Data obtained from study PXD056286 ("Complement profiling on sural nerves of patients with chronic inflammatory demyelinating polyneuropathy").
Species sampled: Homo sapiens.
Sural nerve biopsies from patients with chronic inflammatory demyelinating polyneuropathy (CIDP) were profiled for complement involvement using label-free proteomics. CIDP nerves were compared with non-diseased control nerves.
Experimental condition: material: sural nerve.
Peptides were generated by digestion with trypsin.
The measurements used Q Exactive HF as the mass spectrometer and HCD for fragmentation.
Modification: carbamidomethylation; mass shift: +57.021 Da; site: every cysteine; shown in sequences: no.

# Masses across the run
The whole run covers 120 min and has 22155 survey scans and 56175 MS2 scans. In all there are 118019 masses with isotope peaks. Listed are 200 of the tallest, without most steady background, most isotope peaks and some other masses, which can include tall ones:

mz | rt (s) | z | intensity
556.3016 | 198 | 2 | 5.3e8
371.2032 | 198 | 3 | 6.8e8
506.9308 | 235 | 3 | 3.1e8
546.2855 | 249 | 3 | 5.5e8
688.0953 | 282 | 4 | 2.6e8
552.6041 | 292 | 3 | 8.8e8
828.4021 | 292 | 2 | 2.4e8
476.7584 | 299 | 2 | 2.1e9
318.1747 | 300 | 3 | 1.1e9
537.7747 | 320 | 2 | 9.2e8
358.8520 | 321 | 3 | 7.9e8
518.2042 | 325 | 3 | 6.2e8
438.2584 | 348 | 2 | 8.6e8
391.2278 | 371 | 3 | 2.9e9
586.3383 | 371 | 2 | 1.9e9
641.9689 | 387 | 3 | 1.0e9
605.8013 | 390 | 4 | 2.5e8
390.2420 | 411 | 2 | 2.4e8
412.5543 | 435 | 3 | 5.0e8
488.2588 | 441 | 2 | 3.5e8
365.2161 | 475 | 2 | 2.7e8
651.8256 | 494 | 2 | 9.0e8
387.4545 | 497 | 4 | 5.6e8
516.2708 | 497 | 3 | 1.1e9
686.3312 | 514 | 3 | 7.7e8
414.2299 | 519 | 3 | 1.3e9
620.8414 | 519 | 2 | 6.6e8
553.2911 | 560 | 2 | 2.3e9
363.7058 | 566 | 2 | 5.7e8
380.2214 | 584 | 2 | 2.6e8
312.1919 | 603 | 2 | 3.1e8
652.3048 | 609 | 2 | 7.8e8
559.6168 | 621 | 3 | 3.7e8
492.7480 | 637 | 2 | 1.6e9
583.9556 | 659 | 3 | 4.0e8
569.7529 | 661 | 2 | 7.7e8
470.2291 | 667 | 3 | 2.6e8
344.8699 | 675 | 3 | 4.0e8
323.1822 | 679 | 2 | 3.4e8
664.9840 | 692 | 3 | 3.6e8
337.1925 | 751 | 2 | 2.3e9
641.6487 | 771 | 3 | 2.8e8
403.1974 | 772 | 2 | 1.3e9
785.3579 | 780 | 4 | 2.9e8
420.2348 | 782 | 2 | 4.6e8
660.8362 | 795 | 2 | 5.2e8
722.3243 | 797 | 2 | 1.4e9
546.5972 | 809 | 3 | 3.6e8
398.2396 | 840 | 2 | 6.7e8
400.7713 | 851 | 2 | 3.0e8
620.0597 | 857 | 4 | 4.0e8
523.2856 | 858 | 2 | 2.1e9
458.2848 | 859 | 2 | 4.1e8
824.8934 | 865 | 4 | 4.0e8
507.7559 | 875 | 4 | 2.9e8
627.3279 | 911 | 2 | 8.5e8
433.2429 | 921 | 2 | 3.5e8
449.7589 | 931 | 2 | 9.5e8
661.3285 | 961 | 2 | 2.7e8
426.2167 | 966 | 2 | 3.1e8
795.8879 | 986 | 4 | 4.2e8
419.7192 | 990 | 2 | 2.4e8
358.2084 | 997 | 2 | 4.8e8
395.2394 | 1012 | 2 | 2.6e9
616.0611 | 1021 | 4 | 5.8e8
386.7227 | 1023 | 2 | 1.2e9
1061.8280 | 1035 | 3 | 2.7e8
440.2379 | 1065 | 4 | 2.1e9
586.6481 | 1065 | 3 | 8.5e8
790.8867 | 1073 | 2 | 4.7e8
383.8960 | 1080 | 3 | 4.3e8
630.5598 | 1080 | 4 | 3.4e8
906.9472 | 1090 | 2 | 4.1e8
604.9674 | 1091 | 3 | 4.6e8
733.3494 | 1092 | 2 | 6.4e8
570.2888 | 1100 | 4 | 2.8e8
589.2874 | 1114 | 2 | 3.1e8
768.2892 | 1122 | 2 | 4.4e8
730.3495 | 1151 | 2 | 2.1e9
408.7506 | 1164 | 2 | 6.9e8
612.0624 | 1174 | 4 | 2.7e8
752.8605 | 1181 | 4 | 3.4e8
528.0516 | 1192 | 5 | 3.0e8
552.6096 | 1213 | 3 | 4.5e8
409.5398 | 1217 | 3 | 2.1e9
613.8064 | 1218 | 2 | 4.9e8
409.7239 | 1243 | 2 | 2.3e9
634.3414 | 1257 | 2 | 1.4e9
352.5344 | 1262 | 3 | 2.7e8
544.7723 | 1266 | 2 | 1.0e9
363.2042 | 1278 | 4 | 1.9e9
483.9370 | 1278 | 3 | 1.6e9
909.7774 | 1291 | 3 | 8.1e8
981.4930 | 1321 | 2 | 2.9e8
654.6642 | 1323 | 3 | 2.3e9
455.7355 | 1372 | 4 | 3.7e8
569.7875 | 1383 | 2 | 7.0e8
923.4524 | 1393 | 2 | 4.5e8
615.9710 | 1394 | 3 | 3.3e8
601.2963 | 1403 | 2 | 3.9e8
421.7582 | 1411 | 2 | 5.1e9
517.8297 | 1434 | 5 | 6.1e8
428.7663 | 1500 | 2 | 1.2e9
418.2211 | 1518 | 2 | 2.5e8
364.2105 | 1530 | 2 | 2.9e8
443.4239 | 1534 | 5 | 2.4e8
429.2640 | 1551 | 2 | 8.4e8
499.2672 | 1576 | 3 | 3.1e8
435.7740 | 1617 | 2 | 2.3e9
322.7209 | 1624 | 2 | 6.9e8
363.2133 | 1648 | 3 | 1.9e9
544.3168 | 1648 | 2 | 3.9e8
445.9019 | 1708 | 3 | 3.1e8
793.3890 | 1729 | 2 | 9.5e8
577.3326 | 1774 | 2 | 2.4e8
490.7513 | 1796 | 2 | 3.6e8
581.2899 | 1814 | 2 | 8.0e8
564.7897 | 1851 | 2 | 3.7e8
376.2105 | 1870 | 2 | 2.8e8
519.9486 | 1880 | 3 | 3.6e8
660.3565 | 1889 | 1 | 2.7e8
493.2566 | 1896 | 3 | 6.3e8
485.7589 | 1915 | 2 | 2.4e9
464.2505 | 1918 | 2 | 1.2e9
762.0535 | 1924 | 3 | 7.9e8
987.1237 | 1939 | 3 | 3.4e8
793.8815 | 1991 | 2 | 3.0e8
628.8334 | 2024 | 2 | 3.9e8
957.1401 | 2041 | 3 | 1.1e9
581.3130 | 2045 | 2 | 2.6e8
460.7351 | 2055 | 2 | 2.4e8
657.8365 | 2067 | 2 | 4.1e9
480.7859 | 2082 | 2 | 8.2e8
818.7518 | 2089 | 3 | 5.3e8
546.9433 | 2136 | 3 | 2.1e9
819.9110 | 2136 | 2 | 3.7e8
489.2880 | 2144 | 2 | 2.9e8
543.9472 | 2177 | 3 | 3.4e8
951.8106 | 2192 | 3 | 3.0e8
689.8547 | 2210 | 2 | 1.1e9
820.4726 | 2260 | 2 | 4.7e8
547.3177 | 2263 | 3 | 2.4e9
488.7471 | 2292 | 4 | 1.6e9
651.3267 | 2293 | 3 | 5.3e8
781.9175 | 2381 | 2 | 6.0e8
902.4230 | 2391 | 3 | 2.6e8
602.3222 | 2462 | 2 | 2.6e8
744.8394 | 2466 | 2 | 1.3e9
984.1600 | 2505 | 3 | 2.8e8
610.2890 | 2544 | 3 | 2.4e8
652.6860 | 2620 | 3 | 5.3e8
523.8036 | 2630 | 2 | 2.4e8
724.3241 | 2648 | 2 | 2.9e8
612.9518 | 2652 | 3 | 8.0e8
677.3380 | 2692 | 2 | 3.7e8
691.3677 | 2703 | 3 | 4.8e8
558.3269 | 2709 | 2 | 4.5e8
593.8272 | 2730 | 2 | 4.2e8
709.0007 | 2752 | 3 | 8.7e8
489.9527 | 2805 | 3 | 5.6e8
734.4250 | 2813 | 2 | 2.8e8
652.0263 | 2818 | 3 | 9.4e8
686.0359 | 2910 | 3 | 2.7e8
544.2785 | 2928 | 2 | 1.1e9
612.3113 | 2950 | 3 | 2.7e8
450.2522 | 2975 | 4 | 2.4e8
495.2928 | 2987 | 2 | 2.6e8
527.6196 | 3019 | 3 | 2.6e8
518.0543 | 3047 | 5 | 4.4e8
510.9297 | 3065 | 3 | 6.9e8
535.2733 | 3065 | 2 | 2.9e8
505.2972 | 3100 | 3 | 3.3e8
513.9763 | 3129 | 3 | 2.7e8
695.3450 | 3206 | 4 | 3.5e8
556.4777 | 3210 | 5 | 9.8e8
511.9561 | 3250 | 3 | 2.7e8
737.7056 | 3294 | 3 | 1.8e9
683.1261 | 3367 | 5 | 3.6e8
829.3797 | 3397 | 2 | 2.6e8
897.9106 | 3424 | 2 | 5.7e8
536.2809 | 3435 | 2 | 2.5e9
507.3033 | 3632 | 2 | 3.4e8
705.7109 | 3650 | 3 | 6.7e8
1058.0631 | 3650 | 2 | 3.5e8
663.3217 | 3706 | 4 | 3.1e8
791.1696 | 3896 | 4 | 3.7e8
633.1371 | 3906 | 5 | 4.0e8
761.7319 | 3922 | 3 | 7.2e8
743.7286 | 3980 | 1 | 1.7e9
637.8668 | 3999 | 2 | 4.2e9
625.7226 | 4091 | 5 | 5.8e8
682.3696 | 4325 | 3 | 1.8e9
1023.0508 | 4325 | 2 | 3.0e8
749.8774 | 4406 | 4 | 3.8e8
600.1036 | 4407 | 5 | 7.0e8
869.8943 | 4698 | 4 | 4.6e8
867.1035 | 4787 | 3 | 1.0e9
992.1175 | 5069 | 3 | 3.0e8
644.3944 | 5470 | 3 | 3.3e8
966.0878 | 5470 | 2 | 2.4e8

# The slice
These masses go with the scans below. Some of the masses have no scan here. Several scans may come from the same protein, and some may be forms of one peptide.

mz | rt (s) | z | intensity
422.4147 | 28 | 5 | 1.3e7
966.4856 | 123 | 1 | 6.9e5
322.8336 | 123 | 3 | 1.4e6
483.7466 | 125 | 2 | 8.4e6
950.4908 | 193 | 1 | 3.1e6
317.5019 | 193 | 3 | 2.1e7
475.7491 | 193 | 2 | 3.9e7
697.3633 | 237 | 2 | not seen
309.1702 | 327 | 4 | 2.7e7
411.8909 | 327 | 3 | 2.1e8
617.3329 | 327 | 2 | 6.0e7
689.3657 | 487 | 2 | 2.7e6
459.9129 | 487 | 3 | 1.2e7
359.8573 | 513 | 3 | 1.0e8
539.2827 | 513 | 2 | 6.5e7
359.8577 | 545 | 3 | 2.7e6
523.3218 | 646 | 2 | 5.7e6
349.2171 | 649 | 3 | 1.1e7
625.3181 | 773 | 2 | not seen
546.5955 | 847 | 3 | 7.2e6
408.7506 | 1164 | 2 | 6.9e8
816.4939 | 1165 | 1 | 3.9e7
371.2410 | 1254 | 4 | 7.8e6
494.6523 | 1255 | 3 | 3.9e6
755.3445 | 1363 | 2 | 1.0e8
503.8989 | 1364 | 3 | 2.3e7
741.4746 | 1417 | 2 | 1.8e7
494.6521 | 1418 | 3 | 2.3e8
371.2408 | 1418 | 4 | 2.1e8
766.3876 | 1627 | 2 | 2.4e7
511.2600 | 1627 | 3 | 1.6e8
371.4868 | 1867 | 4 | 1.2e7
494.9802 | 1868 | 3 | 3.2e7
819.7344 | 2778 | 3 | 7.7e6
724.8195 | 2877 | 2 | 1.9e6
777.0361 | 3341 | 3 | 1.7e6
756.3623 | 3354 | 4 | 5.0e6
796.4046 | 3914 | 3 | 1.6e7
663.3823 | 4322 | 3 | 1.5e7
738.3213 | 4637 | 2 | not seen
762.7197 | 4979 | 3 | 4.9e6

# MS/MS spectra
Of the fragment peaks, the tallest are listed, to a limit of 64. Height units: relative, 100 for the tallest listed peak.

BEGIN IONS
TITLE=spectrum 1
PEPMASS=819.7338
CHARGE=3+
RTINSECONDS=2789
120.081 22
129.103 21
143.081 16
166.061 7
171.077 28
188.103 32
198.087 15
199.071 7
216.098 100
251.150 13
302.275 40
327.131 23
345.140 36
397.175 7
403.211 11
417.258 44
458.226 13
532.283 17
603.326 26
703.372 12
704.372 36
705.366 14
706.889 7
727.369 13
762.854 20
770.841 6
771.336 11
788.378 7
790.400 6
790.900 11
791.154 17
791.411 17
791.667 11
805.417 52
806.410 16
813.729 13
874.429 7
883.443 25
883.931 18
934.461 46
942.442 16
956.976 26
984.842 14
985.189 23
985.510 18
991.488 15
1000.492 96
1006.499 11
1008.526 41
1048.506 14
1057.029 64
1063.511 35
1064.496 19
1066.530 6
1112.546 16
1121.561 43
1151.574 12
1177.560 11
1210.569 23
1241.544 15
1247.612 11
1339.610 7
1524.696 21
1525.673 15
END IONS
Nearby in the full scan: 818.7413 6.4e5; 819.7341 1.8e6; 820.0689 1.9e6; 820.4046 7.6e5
Assignment: NTEISFKLGQEFEETTADNRK
Match confidence: 0.99
Other candidates: none found
Identified fragments: 216.098 (b2+), 1000.492 (y17++), 1057.029 (y18++), 805.417 (y7+), 934.461 (y8+), 417.258 (y3+), 1121.561 (y19++), 704.372 (y6+), 345.140 (b3+), 1063.511 (y9+), 188.103 (a2+), 603.326 (y5+), 956.976 (y16++), 883.443 (y15++), 327.131 (b3-H2O+), 1210.569 (y10+), 120.081 (F immonium), 1524.696 (y13+), 129.103 (y1-H2O+), 762.854 (y13++), 532.283 (y4+), 1112.546 (y19-H2O++), 198.087 (b2-H2O+), 991.488 (y17-H2O++), 1048.506 (y18-NH3++), 813.729 (prec-H2O+++), 458.226 (b4+), 1247.612 (b11+), 403.211 (y7++), 199.071 (b2-NH3+), 1339.610 (y11+), 874.429 (y15-H2O++), 788.378 (y7-NH3+)

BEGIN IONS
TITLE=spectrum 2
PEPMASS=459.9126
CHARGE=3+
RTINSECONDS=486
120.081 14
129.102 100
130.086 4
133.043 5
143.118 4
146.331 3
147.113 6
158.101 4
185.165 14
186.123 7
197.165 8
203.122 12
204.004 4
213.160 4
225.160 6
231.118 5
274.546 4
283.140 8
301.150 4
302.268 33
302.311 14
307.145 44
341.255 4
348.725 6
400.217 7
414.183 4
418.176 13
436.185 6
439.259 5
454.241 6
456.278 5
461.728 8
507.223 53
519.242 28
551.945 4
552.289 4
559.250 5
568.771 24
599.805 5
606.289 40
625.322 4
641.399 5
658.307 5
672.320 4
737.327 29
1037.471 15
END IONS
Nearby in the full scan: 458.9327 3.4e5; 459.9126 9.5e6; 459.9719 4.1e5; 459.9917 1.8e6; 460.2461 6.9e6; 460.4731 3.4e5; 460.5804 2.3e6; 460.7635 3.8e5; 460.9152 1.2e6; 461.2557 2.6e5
Assignment: KLVN(+0.98)GKMVAECK
Match confidence: 0.99
Other candidates: none found
Identified fragments: 129.102 (y1-H2O+), 507.223 (y4+), 307.145 (y2+), 606.289 (y5+), 737.327 (y6+), 519.242 (y9++), 568.771 (y10++), 1037.471 (y9+), 185.165 (int(LV-CO)), 418.176 (y3-H2O+), 203.122 (int(MV-CO)), 461.728 (y8++), 186.123 (int(GK)), 400.217 (int(VN(+0.98)GK)), 436.185 (y3+), 225.160 (b2-NH3+), 147.113 (y1+), 454.241 (prec-NH3+++), 133.043 (C(cam) immonium), 641.399 (b6+), 439.259 (b4-NH3+), 456.278 (b4+), 231.118 (int(MV)), 130.086 (y1-NH3+), 625.322 (y11++), 213.160 (int(LV)), 341.255 (b3+), 301.150 (int(N(+0.98)GK))

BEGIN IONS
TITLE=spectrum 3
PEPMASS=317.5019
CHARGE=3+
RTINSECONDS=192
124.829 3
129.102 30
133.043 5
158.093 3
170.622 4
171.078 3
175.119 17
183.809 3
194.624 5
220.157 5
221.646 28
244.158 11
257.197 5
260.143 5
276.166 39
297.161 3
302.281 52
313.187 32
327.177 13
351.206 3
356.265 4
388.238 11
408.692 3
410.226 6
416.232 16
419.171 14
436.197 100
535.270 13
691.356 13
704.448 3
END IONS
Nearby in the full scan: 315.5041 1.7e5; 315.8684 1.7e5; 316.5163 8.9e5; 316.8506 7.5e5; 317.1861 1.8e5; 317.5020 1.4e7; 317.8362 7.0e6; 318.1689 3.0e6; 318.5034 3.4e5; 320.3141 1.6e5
Assignment: MKGVVCTR
Match confidence: 0.99
Other candidates: none found
Identified fragments: 436.197 (y3+), 276.166 (y2+), 175.119 (y1+), 416.232 (b4+), 419.171 (y3-NH3+), 535.270 (y4+), 691.356 (y6+), 388.238 (a4+), 410.226 (y7++), 133.043 (C(cam) immonium), 260.143 (b2+), 158.093 (y1-NH3+)

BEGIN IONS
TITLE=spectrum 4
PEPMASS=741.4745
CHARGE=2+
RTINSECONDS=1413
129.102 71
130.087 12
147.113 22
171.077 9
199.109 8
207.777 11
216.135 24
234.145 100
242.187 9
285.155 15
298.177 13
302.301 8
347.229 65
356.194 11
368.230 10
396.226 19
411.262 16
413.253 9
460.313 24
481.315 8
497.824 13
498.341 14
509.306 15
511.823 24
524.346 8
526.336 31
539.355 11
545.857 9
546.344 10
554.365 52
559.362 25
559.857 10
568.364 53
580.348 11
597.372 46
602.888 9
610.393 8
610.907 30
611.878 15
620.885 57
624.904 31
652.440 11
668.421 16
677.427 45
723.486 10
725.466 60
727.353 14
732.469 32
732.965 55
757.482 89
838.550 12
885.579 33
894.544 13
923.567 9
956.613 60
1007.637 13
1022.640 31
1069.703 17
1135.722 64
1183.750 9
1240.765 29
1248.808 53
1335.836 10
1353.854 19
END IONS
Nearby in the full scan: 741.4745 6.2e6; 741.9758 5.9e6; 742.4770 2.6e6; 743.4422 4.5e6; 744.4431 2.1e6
Assignment: KLGNLAKPTVIISK
Match confidence: 0.99
Other candidates: none found
Identified fragments: 234.145 (y2+), 757.482 (y7+), 129.102 (y1-H2O+), 347.229 (y3+), 1135.722 (b11+), 956.613 (y9+), 725.466 (b7+), 620.885 (y12++), 732.965 (prec-NH3++), 568.364 (b11++), 1248.808 (b12+), 597.372 (b6+), 677.427 (y13++), 885.579 (y8+), 732.469 (prec-H2O++), 624.904 (b12++), 526.336 (b5+), 1022.640 (b10+), 1240.765 (y12+), 559.362 (b11-H2O++), 216.135 (y2-H2O+), 460.313 (y4+), 511.823 (b10++), 147.113 (y1+), 396.226 (b4-NH3+), 1353.854 (y13+), 1069.703 (y10+), 668.421 (b13++), 411.262 (int(PTVI)), 611.878 (y12-H2O++), 285.155 (int(LGN)), 509.306 (b5-NH3+), 498.341 (a5+), 298.177 (int(PTV)), 130.087 (y1-NH3+), 580.348 (b6-NH3+), 356.194 (int(GNLA)), 559.857 (b11-NH3++), 1335.836 (b13+), 242.187 (b2+), 1183.750 (y11+), 923.567 (b9+), 413.253 (b4+), 524.346 (int(PTVII)), 199.109 (int(PT))

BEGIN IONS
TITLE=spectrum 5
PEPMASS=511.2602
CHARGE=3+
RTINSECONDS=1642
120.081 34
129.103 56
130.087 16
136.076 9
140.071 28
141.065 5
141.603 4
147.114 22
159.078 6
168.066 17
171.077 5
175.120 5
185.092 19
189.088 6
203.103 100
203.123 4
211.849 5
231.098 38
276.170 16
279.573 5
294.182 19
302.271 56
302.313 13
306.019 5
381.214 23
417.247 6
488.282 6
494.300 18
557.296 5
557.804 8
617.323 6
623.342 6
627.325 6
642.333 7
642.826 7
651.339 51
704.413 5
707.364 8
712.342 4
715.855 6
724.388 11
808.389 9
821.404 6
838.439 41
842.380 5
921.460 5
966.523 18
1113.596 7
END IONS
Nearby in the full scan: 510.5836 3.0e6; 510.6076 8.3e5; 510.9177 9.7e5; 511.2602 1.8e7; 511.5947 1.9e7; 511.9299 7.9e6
Assignment: TESTFKNTEISFK
Match confidence: 0.99
Other candidates: none found
Identified fragments: 203.103 (a2+), 129.103 (y1-H2O+), 651.339 (y11++), 838.439 (y7+), 231.098 (b2+), 120.081 (F immonium), 381.214 (y3+), 147.114 (y1+), 294.182 (y2+), 966.523 (y8+), 494.300 (y4+), 276.170 (y2-H2O+), 130.087 (y1-NH3+), 724.388 (y6+), 808.389 (b7+), 707.364 (y6-NH3+), 642.826 (y11-NH3++), 642.333 (y11-H2O++), 1113.596 (y9+), 821.404 (y7-NH3+), 623.342 (y5+), 715.855 (y12++), 189.088 (int(ST)), 171.077 (int(ST-H2O)), 557.296 (y9++)

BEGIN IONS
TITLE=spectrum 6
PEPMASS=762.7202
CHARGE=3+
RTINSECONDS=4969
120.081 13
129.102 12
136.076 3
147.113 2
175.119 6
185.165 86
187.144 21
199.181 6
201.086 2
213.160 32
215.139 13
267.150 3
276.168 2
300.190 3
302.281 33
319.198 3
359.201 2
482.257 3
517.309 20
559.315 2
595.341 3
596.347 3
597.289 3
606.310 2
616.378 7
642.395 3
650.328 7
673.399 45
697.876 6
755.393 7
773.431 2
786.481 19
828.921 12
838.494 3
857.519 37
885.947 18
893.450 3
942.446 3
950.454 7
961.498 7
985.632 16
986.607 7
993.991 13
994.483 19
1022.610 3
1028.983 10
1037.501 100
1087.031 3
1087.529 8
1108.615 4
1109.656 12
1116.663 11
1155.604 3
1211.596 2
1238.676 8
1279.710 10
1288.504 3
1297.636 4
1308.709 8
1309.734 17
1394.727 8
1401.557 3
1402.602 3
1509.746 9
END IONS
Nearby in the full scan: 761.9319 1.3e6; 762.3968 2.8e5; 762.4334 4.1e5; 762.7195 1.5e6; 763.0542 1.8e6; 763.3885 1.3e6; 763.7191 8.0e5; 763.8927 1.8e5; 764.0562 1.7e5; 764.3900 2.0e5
Assignment: LVSSENFDDYMKALGVGLATR
Match confidence: 0.99
Other candidates: none found
Identified fragments: 1037.501 (y19++), 185.165 (a2+), 673.399 (y7+), 857.519 (y9+), 213.160 (b2+), 517.309 (y5+), 786.481 (y8+), 885.947 (y16++), 985.632 (y10+), 120.081 (F immonium), 993.991 (y18++), 828.921 (y15++), 1116.663 (y11+), 1028.983 (y19-NH3++), 1279.710 (y12+), 1509.746 (y14+), 1394.727 (y13+), 755.393 (y14++), 950.454 (y17++), 616.378 (y6+), 697.876 (y13++), 175.119 (y1+), 136.076 (Y immonium), 1087.031 (y20++), 300.190 (b3+), 276.168 (y2+)

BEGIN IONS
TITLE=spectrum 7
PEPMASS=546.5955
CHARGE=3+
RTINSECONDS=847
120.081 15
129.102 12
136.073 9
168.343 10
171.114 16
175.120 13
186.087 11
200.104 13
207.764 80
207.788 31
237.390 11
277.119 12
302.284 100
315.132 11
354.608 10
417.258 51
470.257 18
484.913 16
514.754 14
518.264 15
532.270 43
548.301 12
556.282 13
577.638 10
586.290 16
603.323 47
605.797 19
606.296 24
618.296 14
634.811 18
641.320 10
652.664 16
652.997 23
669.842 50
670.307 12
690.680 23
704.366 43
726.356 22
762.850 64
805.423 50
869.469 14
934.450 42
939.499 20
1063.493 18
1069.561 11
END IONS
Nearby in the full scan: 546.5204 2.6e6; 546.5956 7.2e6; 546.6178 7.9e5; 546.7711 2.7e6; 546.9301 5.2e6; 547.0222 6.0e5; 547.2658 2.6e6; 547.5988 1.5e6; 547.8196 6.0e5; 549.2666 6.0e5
Against scan 1, this peptide measures about 819.41 Da lighter. Shared peaks include that scan's y3+, y5+, y6+, y7+, y8+, y9+ and y13++.
Assignment: LGQEFEETTADNRK
Match confidence: 0.99
Other candidates: none found
Identified fragments: 762.850 (y13++), 417.258 (y3+), 805.423 (y7+), 603.323 (y5+), 704.366 (y6+), 934.450 (y8+), 606.296 (y10++ 13C), 605.797 (y10++), 1063.493 (y9+), 586.290 (y5-NH3+), 171.114 (b2+), 120.081 (F immonium), 129.102 (y1-H2O+), 670.307 (y11++), 315.132 (int(GQE))

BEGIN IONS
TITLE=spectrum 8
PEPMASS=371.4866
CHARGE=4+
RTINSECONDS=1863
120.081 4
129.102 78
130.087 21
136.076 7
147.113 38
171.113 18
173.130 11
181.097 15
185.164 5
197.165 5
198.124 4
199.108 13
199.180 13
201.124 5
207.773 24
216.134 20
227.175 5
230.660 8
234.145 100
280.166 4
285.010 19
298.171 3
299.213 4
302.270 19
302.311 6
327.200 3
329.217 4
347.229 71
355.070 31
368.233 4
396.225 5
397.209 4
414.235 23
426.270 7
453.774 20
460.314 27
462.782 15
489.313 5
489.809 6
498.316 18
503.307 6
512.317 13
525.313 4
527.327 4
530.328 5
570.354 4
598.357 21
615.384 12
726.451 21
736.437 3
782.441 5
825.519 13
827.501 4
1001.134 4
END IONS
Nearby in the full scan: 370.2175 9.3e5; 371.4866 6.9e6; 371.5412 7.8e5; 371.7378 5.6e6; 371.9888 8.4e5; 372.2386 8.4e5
Relative to scan 4, the neutral mass is about 0.98 Da heavier. Recurring here: that scan's y1+, y2+, y3+ and y4+. Shifted by that mass, divided by the ion's charge: scan 4's b4+ to 414.235, b5+ to 527.327, b6+ to 598.357, b7+ to 726.451, b10++ to 512.317.
Assignment: KLGN(+0.98)LAKPTVIISK
Match confidence: 0.98
Other candidates: none found
Identified fragments: 234.145 (y2+), 129.102 (y1-H2O+), 347.229 (y3+), 147.113 (y1+), 460.314 (y4+), 414.235 (b4+), 130.087 (y1-NH3+), 598.357 (b6+), 726.451 (b7+), 453.774 (b9-H2O++), 216.134 (y2-H2O+), 171.113 (int(LG)), 462.782 (b9++), 512.317 (b10++), 199.180 (int(II-CO)), 199.108 (b4-NH3++), 173.130 (int(TV-CO)), 230.660 (y4++), 426.270 (int(KPTV)), 503.307 (b10-H2O++), 227.175 (int(II)), 201.124 (int(TV)), 396.225 (b4-H2O+), 527.327 (b5+), 329.217 (y3-H2O+), 397.209 (b4-NH3+), 299.213 (b3+)

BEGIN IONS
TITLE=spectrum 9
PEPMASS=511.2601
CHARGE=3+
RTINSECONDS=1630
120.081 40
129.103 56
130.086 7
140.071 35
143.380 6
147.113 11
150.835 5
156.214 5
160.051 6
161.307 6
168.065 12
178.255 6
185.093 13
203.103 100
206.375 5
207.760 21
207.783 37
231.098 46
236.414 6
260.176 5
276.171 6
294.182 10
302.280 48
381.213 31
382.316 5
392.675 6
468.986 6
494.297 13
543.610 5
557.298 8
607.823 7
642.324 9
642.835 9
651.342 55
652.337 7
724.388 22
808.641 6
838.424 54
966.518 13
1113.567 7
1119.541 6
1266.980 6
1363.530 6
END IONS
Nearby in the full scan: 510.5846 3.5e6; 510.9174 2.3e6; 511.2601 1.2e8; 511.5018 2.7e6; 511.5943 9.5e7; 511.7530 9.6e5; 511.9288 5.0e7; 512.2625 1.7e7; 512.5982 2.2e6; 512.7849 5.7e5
Same precursor as scan 5 and at about the same time. Recurring here: scan 5's y2+, y3+, y4+, y6+, y7+, y8+, y9++ and y11++.
Assignment: TESTFKNTEISFK
Match confidence: 0.99
Other candidates: none found
Identified fragments: 203.103 (a2+), 129.103 (y1-H2O+), 651.342 (y11++), 838.424 (y7+), 231.098 (b2+), 120.081 (F immonium), 381.213 (y3+), 724.388 (y6+), 966.518 (y8+), 494.297 (y4+), 147.113 (y1+), 294.182 (y2+), 557.298 (y9++), 130.086 (y1-NH3+), 607.823 (y10++), 276.171 (y2-H2O+)

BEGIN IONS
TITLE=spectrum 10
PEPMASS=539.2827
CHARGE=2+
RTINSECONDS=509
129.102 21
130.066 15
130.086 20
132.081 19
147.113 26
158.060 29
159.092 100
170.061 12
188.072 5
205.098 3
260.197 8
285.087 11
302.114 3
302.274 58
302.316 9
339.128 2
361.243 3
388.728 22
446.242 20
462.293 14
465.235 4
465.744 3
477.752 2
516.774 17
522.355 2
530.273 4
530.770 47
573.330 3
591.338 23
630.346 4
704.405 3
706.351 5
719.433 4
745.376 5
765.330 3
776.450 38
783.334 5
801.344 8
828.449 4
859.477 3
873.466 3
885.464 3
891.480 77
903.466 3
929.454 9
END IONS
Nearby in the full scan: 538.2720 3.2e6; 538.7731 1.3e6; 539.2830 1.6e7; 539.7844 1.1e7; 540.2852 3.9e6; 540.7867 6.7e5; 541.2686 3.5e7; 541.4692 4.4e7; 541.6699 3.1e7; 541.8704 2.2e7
Assignment: WDGKETTIK
Match confidence: 0.99
Other candidates: none found
Identified fragments: 159.092 (W immonium), 891.480 (y8+), 530.770 (prec-NH3++), 776.450 (y7+), 147.113 (y1+), 591.338 (y5+), 388.728 (y7++), 129.102 (y1-H2O+), 130.086 (y1-NH3+), 446.242 (y8++), 462.293 (y4+), 801.344 (b7-NH3+), 260.197 (y2+), 530.273 (prec-H2O++), 719.433 (y6+), 873.466 (y8-H2O+), 361.243 (y3+), 573.330 (y5-H2O+), 302.114 (b2+)

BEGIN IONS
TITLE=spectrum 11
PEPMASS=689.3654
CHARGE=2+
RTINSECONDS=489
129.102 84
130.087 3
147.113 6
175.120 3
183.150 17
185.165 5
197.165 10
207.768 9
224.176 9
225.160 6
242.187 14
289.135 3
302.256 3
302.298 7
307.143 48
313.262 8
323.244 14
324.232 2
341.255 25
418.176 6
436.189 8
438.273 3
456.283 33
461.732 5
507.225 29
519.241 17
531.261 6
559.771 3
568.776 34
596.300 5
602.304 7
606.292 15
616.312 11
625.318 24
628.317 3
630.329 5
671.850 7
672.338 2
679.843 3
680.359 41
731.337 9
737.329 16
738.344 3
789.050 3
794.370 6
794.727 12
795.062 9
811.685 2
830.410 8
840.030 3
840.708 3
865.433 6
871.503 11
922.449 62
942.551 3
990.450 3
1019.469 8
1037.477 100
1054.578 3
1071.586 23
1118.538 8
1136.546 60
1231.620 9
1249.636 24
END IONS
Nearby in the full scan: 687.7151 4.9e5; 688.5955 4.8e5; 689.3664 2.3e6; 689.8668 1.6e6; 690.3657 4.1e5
The same neutral mass as scan 2, at another charge and at about the same time. The peaks in common include scan 2's y4+, y5+, y6+, y8++, y9+, y9++, y10++ and y11++.
Assignment: KLVN(+0.98)GKMVAECK
Match confidence: 0.99
Other candidates: none found
Identified fragments: 1037.477 (y9+), 129.102 (y1-H2O+), 922.449 (y8+), 1136.546 (y10+), 307.143 (y2+), 680.359 (prec-H2O++), 568.776 (y10++), 456.283 (b4+), 507.225 (y4+), 341.255 (b3+), 1249.636 (y11+), 625.318 (y11++), 1071.586 (b10+), 519.241 (y9++), 737.329 (y6+), 606.292 (y5+), 323.244 (b3-H2O+), 242.187 (b2+), 871.503 (b8+), 616.312 (b11++), 224.176 (b2-H2O+), 1231.620 (b11+), 313.262 (a3+), 1118.538 (y10-H2O+), 1019.469 (y9-H2O+), 436.189 (y3+), 418.176 (y3-H2O+), 865.433 (y7+), 147.113 (y1+), 225.160 (b2-NH3+), 461.732 (y8++), 942.551 (b9+), 130.087 (y1-NH3+), 289.135 (y2-H2O+), 438.273 (b4-H2O+), 559.771 (y10-H2O++), 324.232 (b3-NH3+)

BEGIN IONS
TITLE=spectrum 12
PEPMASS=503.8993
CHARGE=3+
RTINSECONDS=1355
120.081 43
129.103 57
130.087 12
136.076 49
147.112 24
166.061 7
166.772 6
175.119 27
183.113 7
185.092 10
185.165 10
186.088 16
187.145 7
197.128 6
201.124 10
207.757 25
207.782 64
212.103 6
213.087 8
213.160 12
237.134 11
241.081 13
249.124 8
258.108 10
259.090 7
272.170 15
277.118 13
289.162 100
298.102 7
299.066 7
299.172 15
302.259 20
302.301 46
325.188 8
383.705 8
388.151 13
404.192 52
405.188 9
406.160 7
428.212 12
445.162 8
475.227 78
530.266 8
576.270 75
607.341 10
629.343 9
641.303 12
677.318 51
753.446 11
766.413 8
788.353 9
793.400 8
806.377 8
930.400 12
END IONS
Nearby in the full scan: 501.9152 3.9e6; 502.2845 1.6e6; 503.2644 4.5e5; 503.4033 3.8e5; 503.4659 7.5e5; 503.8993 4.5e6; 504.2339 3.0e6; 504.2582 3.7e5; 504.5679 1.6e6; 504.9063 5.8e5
Against scan 7, the neutral mass is about 128.09 Da lighter. Shifted by that mass: scan 7's y3+ to 289.162 (y2+ here), y5+ to 475.227 (y4+ here), y6+ to 576.270 (y5+ here), y8+ to 806.377 (y7+ here).
Assignment: LGQEFEETTADNR
Match confidence: 0.99
Other candidates: none found
Identified fragments: 289.162 (y2+), 475.227 (y4+), 576.270 (y5+), 404.192 (y3+), 677.318 (y6+), 120.081 (F immonium), 175.119 (y1+), 186.088 (int(GQ)), 299.172 (b3+), 277.118 (int(EF)), 388.151 (int(EFE-H2O)), 428.212 (b4+), 258.108 (int(QE)), 788.353 (y7-H2O+), 806.377 (y7+), 249.124 (int(EF-CO)), 406.160 (int(EFE))

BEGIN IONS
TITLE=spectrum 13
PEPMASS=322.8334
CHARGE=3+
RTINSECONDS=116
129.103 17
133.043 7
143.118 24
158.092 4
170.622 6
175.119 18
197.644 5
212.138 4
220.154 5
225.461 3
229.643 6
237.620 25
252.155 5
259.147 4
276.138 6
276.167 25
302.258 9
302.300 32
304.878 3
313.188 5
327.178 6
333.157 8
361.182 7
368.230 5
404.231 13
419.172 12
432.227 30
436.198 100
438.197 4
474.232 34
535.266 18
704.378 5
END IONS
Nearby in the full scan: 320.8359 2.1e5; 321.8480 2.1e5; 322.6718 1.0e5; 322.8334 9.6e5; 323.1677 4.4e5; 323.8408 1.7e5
Relative to scan 3, this peptide measures about 15.99 Da heavier. Recurring here: that scan's y1+, y2+, y3+ and y4+. Shifted by that mass: that scan's b2+ to 276.138, b4+ to 432.227.
Assignment: M(+15.99)KGVVCTR
Match confidence: 0.99
Other candidates: none found
Identified fragments: 436.198 (y3+), 432.227 (b4+), 276.167 (y2+), 535.266 (y4+), 175.119 (y1+), 404.231 (a4+), 419.172 (y3-NH3+), 333.157 (b3+), 133.043 (C(cam) immonium), 276.138 (b2+), 368.230 (b4-CH4SO+), 158.092 (y1-NH3+), 212.138 (b2-CH4SO+)

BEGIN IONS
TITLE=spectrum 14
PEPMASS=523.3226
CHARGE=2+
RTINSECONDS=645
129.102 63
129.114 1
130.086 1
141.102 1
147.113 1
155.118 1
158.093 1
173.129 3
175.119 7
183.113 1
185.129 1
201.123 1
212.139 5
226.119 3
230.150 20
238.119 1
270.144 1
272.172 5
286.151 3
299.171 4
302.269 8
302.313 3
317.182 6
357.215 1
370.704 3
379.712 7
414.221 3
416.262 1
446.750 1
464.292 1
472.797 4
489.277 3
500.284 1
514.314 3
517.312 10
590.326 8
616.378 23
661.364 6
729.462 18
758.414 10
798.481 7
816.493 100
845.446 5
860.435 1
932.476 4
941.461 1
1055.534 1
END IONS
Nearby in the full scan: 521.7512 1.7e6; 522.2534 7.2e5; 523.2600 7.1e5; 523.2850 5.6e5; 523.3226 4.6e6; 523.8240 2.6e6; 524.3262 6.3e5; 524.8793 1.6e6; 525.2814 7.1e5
Assignment: TKSIVTLQR
Match confidence: 0.99
Other candidates: none found
Identified fragments: 816.493 (y7+), 616.378 (y5+), 230.150 (b2+), 729.462 (y6+), 517.312 (y4+), 175.119 (y1+), 798.481 (y7-H2O+), 317.182 (b3+), 212.139 (b2-H2O+), 299.171 (b3-H2O+), 472.797 (y8++), 173.129 (int(SI-CO)), 514.314 (prec-H2O++), 286.151 (y2-NH3+), 201.123 (int(SI)), 416.262 (y3+), 158.093 (y1-NH3+), 129.114 (R immonium), 183.113 (int(SI-H2O)), 500.284 (y4-NH3+)

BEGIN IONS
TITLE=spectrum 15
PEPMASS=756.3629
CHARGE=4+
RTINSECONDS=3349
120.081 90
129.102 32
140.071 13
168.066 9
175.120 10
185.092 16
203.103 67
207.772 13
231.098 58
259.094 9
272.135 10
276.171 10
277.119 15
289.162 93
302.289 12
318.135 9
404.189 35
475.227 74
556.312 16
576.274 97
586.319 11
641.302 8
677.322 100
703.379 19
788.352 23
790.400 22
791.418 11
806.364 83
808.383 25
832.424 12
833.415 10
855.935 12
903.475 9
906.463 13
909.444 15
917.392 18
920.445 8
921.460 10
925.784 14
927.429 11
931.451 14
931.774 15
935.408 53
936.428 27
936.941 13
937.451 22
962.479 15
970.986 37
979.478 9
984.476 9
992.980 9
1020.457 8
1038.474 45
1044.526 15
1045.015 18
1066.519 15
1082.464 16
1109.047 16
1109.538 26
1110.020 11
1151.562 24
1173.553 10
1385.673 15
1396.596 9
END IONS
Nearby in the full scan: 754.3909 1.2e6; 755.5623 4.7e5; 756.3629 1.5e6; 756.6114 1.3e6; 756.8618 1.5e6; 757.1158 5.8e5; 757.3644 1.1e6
Against scan 12, the neutral mass is about 1512.75 Da heavier. Shared peaks include that scan's y1+, y2+, y3+, y4+, y5+, y6+ and y7+.
Assignment: TESTFKNTEISFKLGQEFEETTADNR
Match confidence: 0.99
Other candidates: none found
Identified fragments: 677.322 (y6+), 576.274 (y5+), 289.162 (y2+), 120.081 (F immonium), 806.364 (y7+), 475.227 (y4+), 203.103 (a2+), 231.098 (b2+), 935.408 (y8+), 1038.474 (b9+), 970.986 (b17++), 404.189 (y3+), 808.383 (b7+), 1151.562 (b10+), 788.352 (y7-H2O+), 917.392 (y8-H2O+), 1082.464 (y9+), 1109.047 (b19++), 1385.673 (b12+), 1044.526 (b18++), 962.479 (b17-NH3++), 277.119 (int(EF)), 931.451 (y24+++), 906.463 (b16++), 927.429 (y16-H2O++), 1173.553 (b20++), 276.171 (int(FK)), 175.120 (y1+), 272.135 (y2-NH3+), 992.980 (y17++), 984.476 (y17-NH3++), 318.135 (b3+), 1396.596 (y12+), 259.094 (int(EE)), 1020.457 (b9-H2O+)

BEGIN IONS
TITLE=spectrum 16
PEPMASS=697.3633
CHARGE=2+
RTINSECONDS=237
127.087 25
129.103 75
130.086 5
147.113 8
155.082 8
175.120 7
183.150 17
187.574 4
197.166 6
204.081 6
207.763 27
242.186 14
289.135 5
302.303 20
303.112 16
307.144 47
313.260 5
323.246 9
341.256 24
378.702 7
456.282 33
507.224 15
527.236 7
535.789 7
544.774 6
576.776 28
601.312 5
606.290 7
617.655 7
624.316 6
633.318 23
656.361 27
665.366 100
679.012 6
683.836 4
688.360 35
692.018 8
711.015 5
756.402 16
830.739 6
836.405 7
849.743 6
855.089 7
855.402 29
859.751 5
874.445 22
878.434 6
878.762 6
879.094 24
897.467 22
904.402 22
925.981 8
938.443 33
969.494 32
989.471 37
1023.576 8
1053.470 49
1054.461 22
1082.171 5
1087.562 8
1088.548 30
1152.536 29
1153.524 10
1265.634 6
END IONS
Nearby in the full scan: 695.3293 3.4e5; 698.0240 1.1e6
Against scan 11, this peptide measures about 16.00 Da heavier. The peaks in common include scan 11's b2+, b3+, b4+, y1+, y2+, y4+ and y5+. Shifted by that mass, divided by the ion's charge: scan 11's b10+ to 1087.562, b11++ to 624.316, y8+ to 938.443, y9+ to 1053.470, y9++ to 527.236.
Assignment: KLVN(+0.98)GKM(+15.99)VAECK
Match confidence: 0.99
Other candidates: none found
Identified fragments: 665.366 (prec-CH4SO++), 129.103 (y1-H2O+), 1053.470 (y9+), 307.144 (y2+), 989.471 (y9-CH4SO+), 688.360 (prec-H2O++), 456.282 (b4+), 938.443 (y8+), 1088.548 (y10-CH4SO+), 1152.536 (y10+), 576.776 (y10++), 341.256 (b3+), 633.318 (y11++), 874.445 (y8-CH4SO+), 507.224 (y4+), 242.186 (b2+), 323.246 (b3-H2O+), 147.113 (y1+), 1087.562 (b10+), 527.236 (y9++), 535.789 (b10-NH3++), 606.290 (y5+), 544.774 (y10-CH4SO++), 1265.634 (y11+), 624.316 (b11++), 313.260 (a3+), 601.312 (y11-CH4SO++), 289.135 (y2-H2O+), 130.086 (y1-NH3+)

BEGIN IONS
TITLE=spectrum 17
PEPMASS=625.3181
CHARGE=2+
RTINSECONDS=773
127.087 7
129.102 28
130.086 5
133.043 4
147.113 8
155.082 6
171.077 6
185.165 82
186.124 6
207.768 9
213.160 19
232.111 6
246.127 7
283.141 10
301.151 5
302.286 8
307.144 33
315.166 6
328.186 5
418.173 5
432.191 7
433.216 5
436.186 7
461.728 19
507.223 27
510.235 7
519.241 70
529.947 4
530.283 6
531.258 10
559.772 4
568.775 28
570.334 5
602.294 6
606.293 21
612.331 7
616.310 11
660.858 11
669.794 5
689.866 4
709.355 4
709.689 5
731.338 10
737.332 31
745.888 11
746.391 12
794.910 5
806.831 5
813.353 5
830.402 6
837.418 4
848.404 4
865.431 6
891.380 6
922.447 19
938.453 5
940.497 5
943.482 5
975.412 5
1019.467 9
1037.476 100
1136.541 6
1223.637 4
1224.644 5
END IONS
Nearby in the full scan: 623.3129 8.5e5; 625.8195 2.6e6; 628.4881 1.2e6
Against scan 2, the neutral mass is about 128.09 Da lighter. Shared peaks include that scan's y3+, y4+, y5+, y6+, y8++, y9+, y9++ and y10++. Shifted by that mass: that scan's b3+ to 213.160 (b2+ here), b4+ to 328.186 (b3+ here).
Assignment: LVN(+0.98)GKMVAECK
Match confidence: 0.99
Other candidates: none found
Identified fragments: 1037.476 (y9+), 185.165 (a2+), 519.241 (y9++), 307.144 (y2+), 737.332 (y6+), 129.102 (y1-H2O+), 568.775 (y10++), 507.223 (y4+), 606.293 (y5+), 461.728 (y8++), 922.447 (y8+), 213.160 (b2+), 616.310 (prec-H2O++), 1019.467 (y9-H2O+), 147.113 (y1+), 432.191 (int(N(+0.98)GKM)), 436.186 (y3+), 510.235 (y9-H2O++), 865.431 (y7+), 186.124 (int(GK)), 1136.541 (y10+), 328.186 (b3+), 433.216 (y7++), 130.086 (y1-NH3+), 301.151 (int(N(+0.98)GK)), 418.173 (y3-H2O+), 559.772 (y10-H2O++), 133.043 (C(cam) immonium), 848.404 (y7-NH3+)

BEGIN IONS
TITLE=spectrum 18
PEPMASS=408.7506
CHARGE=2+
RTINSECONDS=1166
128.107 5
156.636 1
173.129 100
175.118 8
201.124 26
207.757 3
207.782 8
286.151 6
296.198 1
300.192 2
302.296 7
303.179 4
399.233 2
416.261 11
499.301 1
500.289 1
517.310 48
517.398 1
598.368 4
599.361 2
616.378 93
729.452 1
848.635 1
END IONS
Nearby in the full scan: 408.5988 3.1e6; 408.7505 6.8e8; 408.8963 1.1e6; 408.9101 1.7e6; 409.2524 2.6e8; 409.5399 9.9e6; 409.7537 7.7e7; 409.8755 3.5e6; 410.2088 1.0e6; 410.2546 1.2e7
Against scan 14, this peptide measures about 229.14 Da lighter. The peaks in common include that scan's y1+, y3+, y4+ and y5+.
Assignment: SIVTLQR
Match confidence: 0.99
Other candidates: none found
Identified fragments: 173.129 (a2+), 616.378 (y5+), 517.310 (y4+), 201.124 (b2+), 416.261 (y3+), 175.118 (y1+), 286.151 (y2-NH3+), 598.368 (y5-H2O+), 303.179 (y2+), 399.233 (y3-NH3+), 300.192 (b3+), 500.289 (y4-NH3+), 499.301 (y4-H2O+)

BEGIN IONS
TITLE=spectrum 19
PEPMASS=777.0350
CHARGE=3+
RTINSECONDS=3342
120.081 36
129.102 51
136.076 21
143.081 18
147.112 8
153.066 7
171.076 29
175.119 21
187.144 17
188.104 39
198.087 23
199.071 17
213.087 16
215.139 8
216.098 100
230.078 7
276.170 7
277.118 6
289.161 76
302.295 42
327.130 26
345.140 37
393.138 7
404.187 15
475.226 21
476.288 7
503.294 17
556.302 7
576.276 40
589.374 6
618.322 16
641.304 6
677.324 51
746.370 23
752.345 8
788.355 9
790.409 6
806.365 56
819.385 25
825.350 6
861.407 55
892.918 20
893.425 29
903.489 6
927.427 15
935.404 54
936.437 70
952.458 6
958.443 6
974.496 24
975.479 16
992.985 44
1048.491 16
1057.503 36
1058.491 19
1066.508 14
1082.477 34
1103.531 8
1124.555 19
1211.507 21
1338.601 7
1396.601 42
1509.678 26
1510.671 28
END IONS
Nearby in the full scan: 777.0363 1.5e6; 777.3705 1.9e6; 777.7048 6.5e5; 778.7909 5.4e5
Against scan 1, this peptide measures about 128.10 Da lighter. The peaks in common include that scan's b2+ and b3+. Moved by the same mass: that scan's y3+ to 289.161 (y2+ here), y4+ to 404.187 (y3+ here), y5+ to 475.226 (y4+ here), y6+ to 576.276 (y5+ here), y7+ to 677.324 (y6+ here).
Assignment: NTEISFKLGQEFEETTADNR
Match confidence: 0.99
Other candidates: none found
Identified fragments: 216.098 (b2+), 289.161 (y2+), 936.437 (y16++), 806.365 (y7+), 935.404 (y8+), 677.324 (y6+), 992.985 (y17++), 1396.601 (y12+), 576.276 (y5+), 188.104 (a2+), 345.140 (b3+), 1057.503 (y18++), 120.081 (F immonium), 1082.477 (y9+), 893.425 (y15++ 13C), 1510.671 (y13+ 13C), 327.130 (b3-H2O+), 1509.678 (y13+), 819.385 (y14++), 198.087 (b2-H2O+), 175.119 (y1+), 1211.507 (y10+), 475.226 (y4+), 892.918 (y15++), 199.071 (b2-NH3+), 1048.491 (y18-H2O++), 404.187 (y3+), 927.427 (y16-H2O++), 788.355 (y7-H2O+), 476.288 (int(ISFK)), 276.170 (int(FK)), 230.078 (int(DN)), 277.118 (int(EF))

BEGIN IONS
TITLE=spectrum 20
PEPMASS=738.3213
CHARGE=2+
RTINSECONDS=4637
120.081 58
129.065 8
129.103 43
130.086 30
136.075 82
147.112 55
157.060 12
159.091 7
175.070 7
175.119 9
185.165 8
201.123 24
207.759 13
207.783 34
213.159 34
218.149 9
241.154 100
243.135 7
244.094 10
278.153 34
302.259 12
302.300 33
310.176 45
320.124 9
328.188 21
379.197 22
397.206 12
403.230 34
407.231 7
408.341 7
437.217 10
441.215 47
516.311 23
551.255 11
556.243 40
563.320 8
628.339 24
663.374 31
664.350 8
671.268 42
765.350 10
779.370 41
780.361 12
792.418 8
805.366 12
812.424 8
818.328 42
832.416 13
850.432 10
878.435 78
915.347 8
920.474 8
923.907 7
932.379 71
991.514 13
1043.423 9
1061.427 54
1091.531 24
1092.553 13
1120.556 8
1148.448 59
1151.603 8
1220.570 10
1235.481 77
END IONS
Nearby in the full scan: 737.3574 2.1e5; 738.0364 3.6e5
Assignment: (+27.99)-LVSSENFDDYMK
Match confidence: 0.85
Other candidates: none found
Identified fragments: 241.154 (b2+), 136.075 (Y immonium), 1235.481 (y10+), 932.379 (y7+), 1148.448 (y9+), 120.081 (F immonium), 147.112 (y1+), 1061.427 (y8+), 441.215 (y3+), 310.176 (b3-H2O+), 129.103 (y1-H2O+), 671.268 (y5+), 818.328 (y6+), 556.243 (y4+), 213.159 (a2+), 278.153 (y2+), 130.086 (y1-NH3+), 328.188 (b3+), 397.206 (b4-H2O+), 805.366 (b7+), 157.060 (int(SS-H2O)), 244.094 (int(EN)), 1043.423 (y8-H2O+), 915.347 (y7-NH3+), 175.070 (int(SS))

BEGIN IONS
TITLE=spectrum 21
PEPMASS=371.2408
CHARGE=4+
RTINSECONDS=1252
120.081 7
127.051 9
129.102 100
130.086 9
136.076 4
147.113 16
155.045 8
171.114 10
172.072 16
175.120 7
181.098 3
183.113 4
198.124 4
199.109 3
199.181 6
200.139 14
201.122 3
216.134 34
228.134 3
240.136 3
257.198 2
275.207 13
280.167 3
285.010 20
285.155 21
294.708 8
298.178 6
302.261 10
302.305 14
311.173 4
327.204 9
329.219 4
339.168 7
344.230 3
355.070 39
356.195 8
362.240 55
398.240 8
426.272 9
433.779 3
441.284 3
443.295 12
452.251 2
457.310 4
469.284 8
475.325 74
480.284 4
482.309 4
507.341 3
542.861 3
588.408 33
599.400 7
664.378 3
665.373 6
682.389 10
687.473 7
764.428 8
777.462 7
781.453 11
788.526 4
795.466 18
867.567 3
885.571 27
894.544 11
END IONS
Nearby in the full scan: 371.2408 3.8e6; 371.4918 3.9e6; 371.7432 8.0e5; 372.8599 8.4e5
Assignment: LGNLAKPTVIISKK
Match confidence: 0.99
Other candidates: none found
Identified fragments: 129.102 (y1-H2O+), 475.325 (y4+), 362.240 (y3+), 216.134 (int(SK)), 588.408 (y5+), 885.571 (y8+), 285.155 (b3+), 795.466 (b8+), 147.113 (y1+), 172.072 (int(GN)), 200.139 (int(AK)), 275.207 (y2+), 443.295 (y8++), 894.544 (b9+), 171.114 (b2+), 426.272 (int(KPTV)), 130.086 (y1-NH3+), 327.204 (int(KPT)), 469.284 (b5+), 294.708 (y5++), 356.195 (int(GNLA)), 398.240 (b4+), 599.400 (y11++), 687.473 (y6+), 777.462 (b8-H2O+), 298.178 (int(PTV)), 183.113 (int(TV-H2O)), 329.219 (int(ISK)), 457.310 (y4-H2O+), 198.124 (int(SK-H2O)), 788.526 (y7+), 228.134 (int(NL)), 280.167 (int(PTV-H2O)), 867.567 (y8-H2O+), 344.230 (y3-H2O+), 199.109 (int(PT)), 181.098 (int(PT-H2O)), 201.122 (int(TV)), 542.861 (y10++), 507.341 (y9++), 441.284 (a5+), 257.198 (y2-H2O+), 452.251 (b5-NH3+)

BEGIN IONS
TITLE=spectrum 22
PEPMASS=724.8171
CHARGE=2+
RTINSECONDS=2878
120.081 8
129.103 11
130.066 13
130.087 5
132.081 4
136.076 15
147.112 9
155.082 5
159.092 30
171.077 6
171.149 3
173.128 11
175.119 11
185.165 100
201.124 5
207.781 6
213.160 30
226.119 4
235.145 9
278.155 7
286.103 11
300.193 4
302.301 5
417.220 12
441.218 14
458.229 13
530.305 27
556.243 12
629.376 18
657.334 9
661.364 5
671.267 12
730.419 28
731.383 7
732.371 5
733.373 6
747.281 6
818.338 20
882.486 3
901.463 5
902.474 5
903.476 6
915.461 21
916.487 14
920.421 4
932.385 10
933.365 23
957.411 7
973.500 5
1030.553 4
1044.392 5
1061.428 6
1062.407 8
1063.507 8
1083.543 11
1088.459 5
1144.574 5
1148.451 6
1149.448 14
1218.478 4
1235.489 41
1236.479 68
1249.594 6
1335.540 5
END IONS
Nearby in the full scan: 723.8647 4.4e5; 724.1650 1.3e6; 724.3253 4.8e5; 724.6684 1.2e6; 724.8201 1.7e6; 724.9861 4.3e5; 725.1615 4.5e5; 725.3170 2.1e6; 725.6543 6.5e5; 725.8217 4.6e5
Relative to scan 20, the neutral mass is about 27.01 Da lighter. The peaks in common include scan 20's y1+, y2+, y3+, y4+, y5+ and y6+.
Assignment: LVSSEN(+0.98)FDDYMK
Match confidence: 0.98
Other candidates: none found
Identified fragments: 185.165 (a2+), 1236.479 (y10+), 213.160 (b2+), 933.365 (y7+), 818.338 (y6+), 136.076 (Y immonium), 441.218 (y3+), 1149.448 (y9+), 556.243 (y4+), 671.267 (y5+), 129.103 (y1-H2O+), 147.112 (y1+), 120.081 (F immonium), 1062.407 (y8+), 278.155 (y2+), 1044.392 (y8-H2O+), 130.087 (y1-NH3+), 1335.540 (y11+), 1218.478 (y10-H2O+), 300.193 (b3+)

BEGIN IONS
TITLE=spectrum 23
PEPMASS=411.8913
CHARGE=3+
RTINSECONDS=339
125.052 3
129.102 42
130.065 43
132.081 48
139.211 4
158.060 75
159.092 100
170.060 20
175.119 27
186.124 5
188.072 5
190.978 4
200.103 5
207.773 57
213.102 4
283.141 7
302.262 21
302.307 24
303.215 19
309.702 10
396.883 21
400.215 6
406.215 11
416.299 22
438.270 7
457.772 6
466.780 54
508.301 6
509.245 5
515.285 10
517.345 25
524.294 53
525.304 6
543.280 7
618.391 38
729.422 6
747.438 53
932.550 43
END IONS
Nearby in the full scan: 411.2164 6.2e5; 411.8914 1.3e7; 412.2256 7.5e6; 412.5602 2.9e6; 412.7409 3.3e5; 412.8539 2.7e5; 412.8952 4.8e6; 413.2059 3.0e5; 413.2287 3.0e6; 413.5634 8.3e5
Relative to scan 10, the neutral mass is about 156.10 Da heavier. Shifted by that mass: scan 10's y1+ to 303.215 (y2+ here), y2+ to 416.299 (y3+ here), y3+ to 517.345 (y4+ here), y4+ to 618.391 (y5+ here), y5+ to 747.438 (y6+ here).
Assignment: WDGKETTIKR
Match confidence: 0.99
Other candidates: none found
Identified fragments: 159.092 (W immonium), 466.780 (y8++), 747.438 (y6+), 524.294 (y9++), 932.550 (y8+), 618.391 (y5+), 175.119 (y1+), 517.345 (y4+), 416.299 (y3+), 303.215 (y2+), 406.215 (prec-NH3+++), 515.285 (y9-H2O++), 309.702 (y5++), 438.270 (y7++), 457.772 (y8-H2O++), 729.422 (y6-H2O+), 186.124 (int(GK))

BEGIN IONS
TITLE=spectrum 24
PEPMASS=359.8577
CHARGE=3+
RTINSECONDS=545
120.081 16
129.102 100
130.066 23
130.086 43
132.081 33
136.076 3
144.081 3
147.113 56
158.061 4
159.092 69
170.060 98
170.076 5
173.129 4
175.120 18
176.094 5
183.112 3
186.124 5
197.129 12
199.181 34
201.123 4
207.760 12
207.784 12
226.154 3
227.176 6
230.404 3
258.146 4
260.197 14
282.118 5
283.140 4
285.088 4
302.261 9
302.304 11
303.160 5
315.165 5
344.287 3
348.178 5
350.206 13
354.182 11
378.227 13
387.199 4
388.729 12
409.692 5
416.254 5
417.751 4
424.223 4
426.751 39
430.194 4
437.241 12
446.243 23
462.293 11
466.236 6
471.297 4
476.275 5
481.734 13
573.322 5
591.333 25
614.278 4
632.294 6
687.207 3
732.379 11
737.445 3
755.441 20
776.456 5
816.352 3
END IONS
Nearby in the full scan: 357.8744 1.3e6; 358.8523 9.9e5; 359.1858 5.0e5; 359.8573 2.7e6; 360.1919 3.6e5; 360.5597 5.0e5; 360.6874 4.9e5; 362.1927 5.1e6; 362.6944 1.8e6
The same neutral mass as scan 10, in a different charge state. Shared peaks include scan 10's y1+, y2+, y4+, y5+, y7+, y7++ and y8++.
Assignment: WDGKETTIK
Match confidence: 0.99
Other candidates: none found
Identified fragments: 129.102 (y1-H2O+), 159.092 (W immonium), 147.113 (y1+), 130.086 (y1-NH3+), 591.333 (y5+), 446.243 (y8++), 260.197 (y2+), 388.729 (y7++), 437.241 (y8-H2O++), 354.182 (prec-NH3+++), 462.293 (y4+), 315.165 (int(GKE)), 409.692 (b7++), 573.322 (y5-H2O+), 776.456 (y7+), 430.194 (int(DGKE))

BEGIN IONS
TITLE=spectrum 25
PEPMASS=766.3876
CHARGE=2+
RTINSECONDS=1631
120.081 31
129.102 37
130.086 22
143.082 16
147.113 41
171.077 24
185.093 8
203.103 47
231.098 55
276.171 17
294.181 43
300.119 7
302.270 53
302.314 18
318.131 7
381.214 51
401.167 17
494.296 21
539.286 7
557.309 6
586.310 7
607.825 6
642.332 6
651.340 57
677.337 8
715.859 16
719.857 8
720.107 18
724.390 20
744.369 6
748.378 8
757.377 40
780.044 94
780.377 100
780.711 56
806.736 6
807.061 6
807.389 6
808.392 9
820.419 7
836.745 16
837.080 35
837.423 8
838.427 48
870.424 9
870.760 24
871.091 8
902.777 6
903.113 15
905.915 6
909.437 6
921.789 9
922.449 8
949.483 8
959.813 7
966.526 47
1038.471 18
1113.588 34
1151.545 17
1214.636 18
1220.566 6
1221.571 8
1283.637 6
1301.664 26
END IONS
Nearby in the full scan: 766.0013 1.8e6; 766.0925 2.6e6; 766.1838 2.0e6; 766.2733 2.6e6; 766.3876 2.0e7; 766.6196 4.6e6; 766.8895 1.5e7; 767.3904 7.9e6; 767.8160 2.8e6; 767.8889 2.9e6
The same neutral mass as scan 5, in a different charge state and at about the same time. Recurring here: that scan's y4+, y6+, y7+, y8+, y9+, y9++, y11++ and y12++.
Assignment: TESTFKNTEISFK
Match confidence: 0.99
Other candidates: none found
Identified fragments: 651.340 (y11++), 231.098 (b2+), 381.214 (y3+), 838.427 (y7+), 203.103 (a2+), 966.526 (y8+), 294.181 (y2+), 147.113 (y1+), 757.377 (prec-H2O++), 129.102 (y1-H2O+), 1113.588 (y9+), 120.081 (F immonium), 1301.664 (y11+), 130.086 (y1-NH3+), 494.296 (y4+), 724.390 (y6+), 1214.636 (y10+), 1038.471 (b9+), 276.171 (y2-H2O+), 1151.545 (b10+), 401.167 (b4-H2O+), 715.859 (y12++), 808.392 (b7+), 949.483 (y8-NH3+), 1221.571 (b11-NH3+), 318.131 (b3+), 300.119 (b3-H2O+), 820.419 (y7-H2O+), 607.825 (y10++), 1220.566 (b11-H2O+), 557.309 (y9++), 909.437 (b8+), 642.332 (y11-H2O++), 1283.637 (y11-H2O+)

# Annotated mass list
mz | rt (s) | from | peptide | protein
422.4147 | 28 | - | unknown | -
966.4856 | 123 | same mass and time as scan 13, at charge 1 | M(+15.99)KGVVCTR | PMP2
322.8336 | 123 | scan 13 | M(+15.99)KGVVCTR | PMP2
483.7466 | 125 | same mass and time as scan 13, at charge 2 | M(+15.99)KGVVCTR | PMP2
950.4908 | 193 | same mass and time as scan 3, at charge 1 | MKGVVCTR | PMP2
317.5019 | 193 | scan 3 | MKGVVCTR | PMP2
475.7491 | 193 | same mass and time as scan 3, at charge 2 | MKGVVCTR | PMP2
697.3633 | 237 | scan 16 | KLVN(+0.98)GKM(+15.99)VAECK | PMP2
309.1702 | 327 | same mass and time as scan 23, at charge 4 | WDGKETTIKR | PMP2
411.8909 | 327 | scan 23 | WDGKETTIKR | PMP2
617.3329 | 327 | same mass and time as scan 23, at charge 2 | WDGKETTIKR | PMP2
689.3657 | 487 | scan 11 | KLVN(+0.98)GKMVAECK | PMP2
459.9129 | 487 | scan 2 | KLVN(+0.98)GKMVAECK | PMP2
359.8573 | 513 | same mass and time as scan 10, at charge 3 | WDGKETTIK | PMP2
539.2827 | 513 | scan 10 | WDGKETTIK | PMP2
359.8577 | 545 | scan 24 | WDGKETTIK | PMP2
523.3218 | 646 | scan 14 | TKSIVTLQR | PMP2
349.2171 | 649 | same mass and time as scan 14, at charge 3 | TKSIVTLQR | PMP2
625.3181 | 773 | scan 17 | LVN(+0.98)GKMVAECK | PMP2
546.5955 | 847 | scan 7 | LGQEFEETTADNRK | PMP2
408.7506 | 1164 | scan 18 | SIVTLQR | PMP2
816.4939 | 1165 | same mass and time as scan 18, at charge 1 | SIVTLQR | PMP2
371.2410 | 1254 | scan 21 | LGNLAKPTVIISKK | PMP2
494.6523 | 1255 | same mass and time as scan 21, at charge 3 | LGNLAKPTVIISKK | PMP2
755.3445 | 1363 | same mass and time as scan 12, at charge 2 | LGQEFEETTADNR | PMP2
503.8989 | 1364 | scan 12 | LGQEFEETTADNR | PMP2
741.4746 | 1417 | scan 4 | KLGNLAKPTVIISK | PMP2
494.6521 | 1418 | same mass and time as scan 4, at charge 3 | KLGNLAKPTVIISK | PMP2
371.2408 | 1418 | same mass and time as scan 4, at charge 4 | KLGNLAKPTVIISK | PMP2
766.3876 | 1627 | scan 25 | TESTFKNTEISFK | PMP2
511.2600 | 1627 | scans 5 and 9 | TESTFKNTEISFK | PMP2
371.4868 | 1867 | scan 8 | KLGN(+0.98)LAKPTVIISK | PMP2
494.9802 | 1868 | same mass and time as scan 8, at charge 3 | KLGN(+0.98)LAKPTVIISK | PMP2
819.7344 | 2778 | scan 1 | NTEISFKLGQEFEETTADNRK | PMP2
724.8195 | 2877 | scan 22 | LVSSEN(+0.98)FDDYMK | PMP2 (or a close relative)
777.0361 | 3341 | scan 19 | NTEISFKLGQEFEETTADNR | PMP2
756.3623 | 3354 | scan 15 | TESTFKNTEISFKLGQEFEETTADNR | PMP2
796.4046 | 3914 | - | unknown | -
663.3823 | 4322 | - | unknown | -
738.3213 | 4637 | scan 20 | (+27.99)-LVSSENFDDYMK | PMP2 (or a close relative)
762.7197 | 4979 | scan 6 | LVSSENFDDYMKALGVGLATR | PMP2

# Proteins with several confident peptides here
- Scans 1, 2, 3, 4, 5, 6, 7, 8, 9, 10, 11, 12, 13, 14, 15, 16, 17, 18, 19, 20, 21, 22, 23, 24 and 25: 17 peptides of Myelin P2 protein (PMP2, P02689). These scans cover residues 11-46, 54-89 and 98-127 of its 132 residues. 1 of the peptides could also come from a close relative.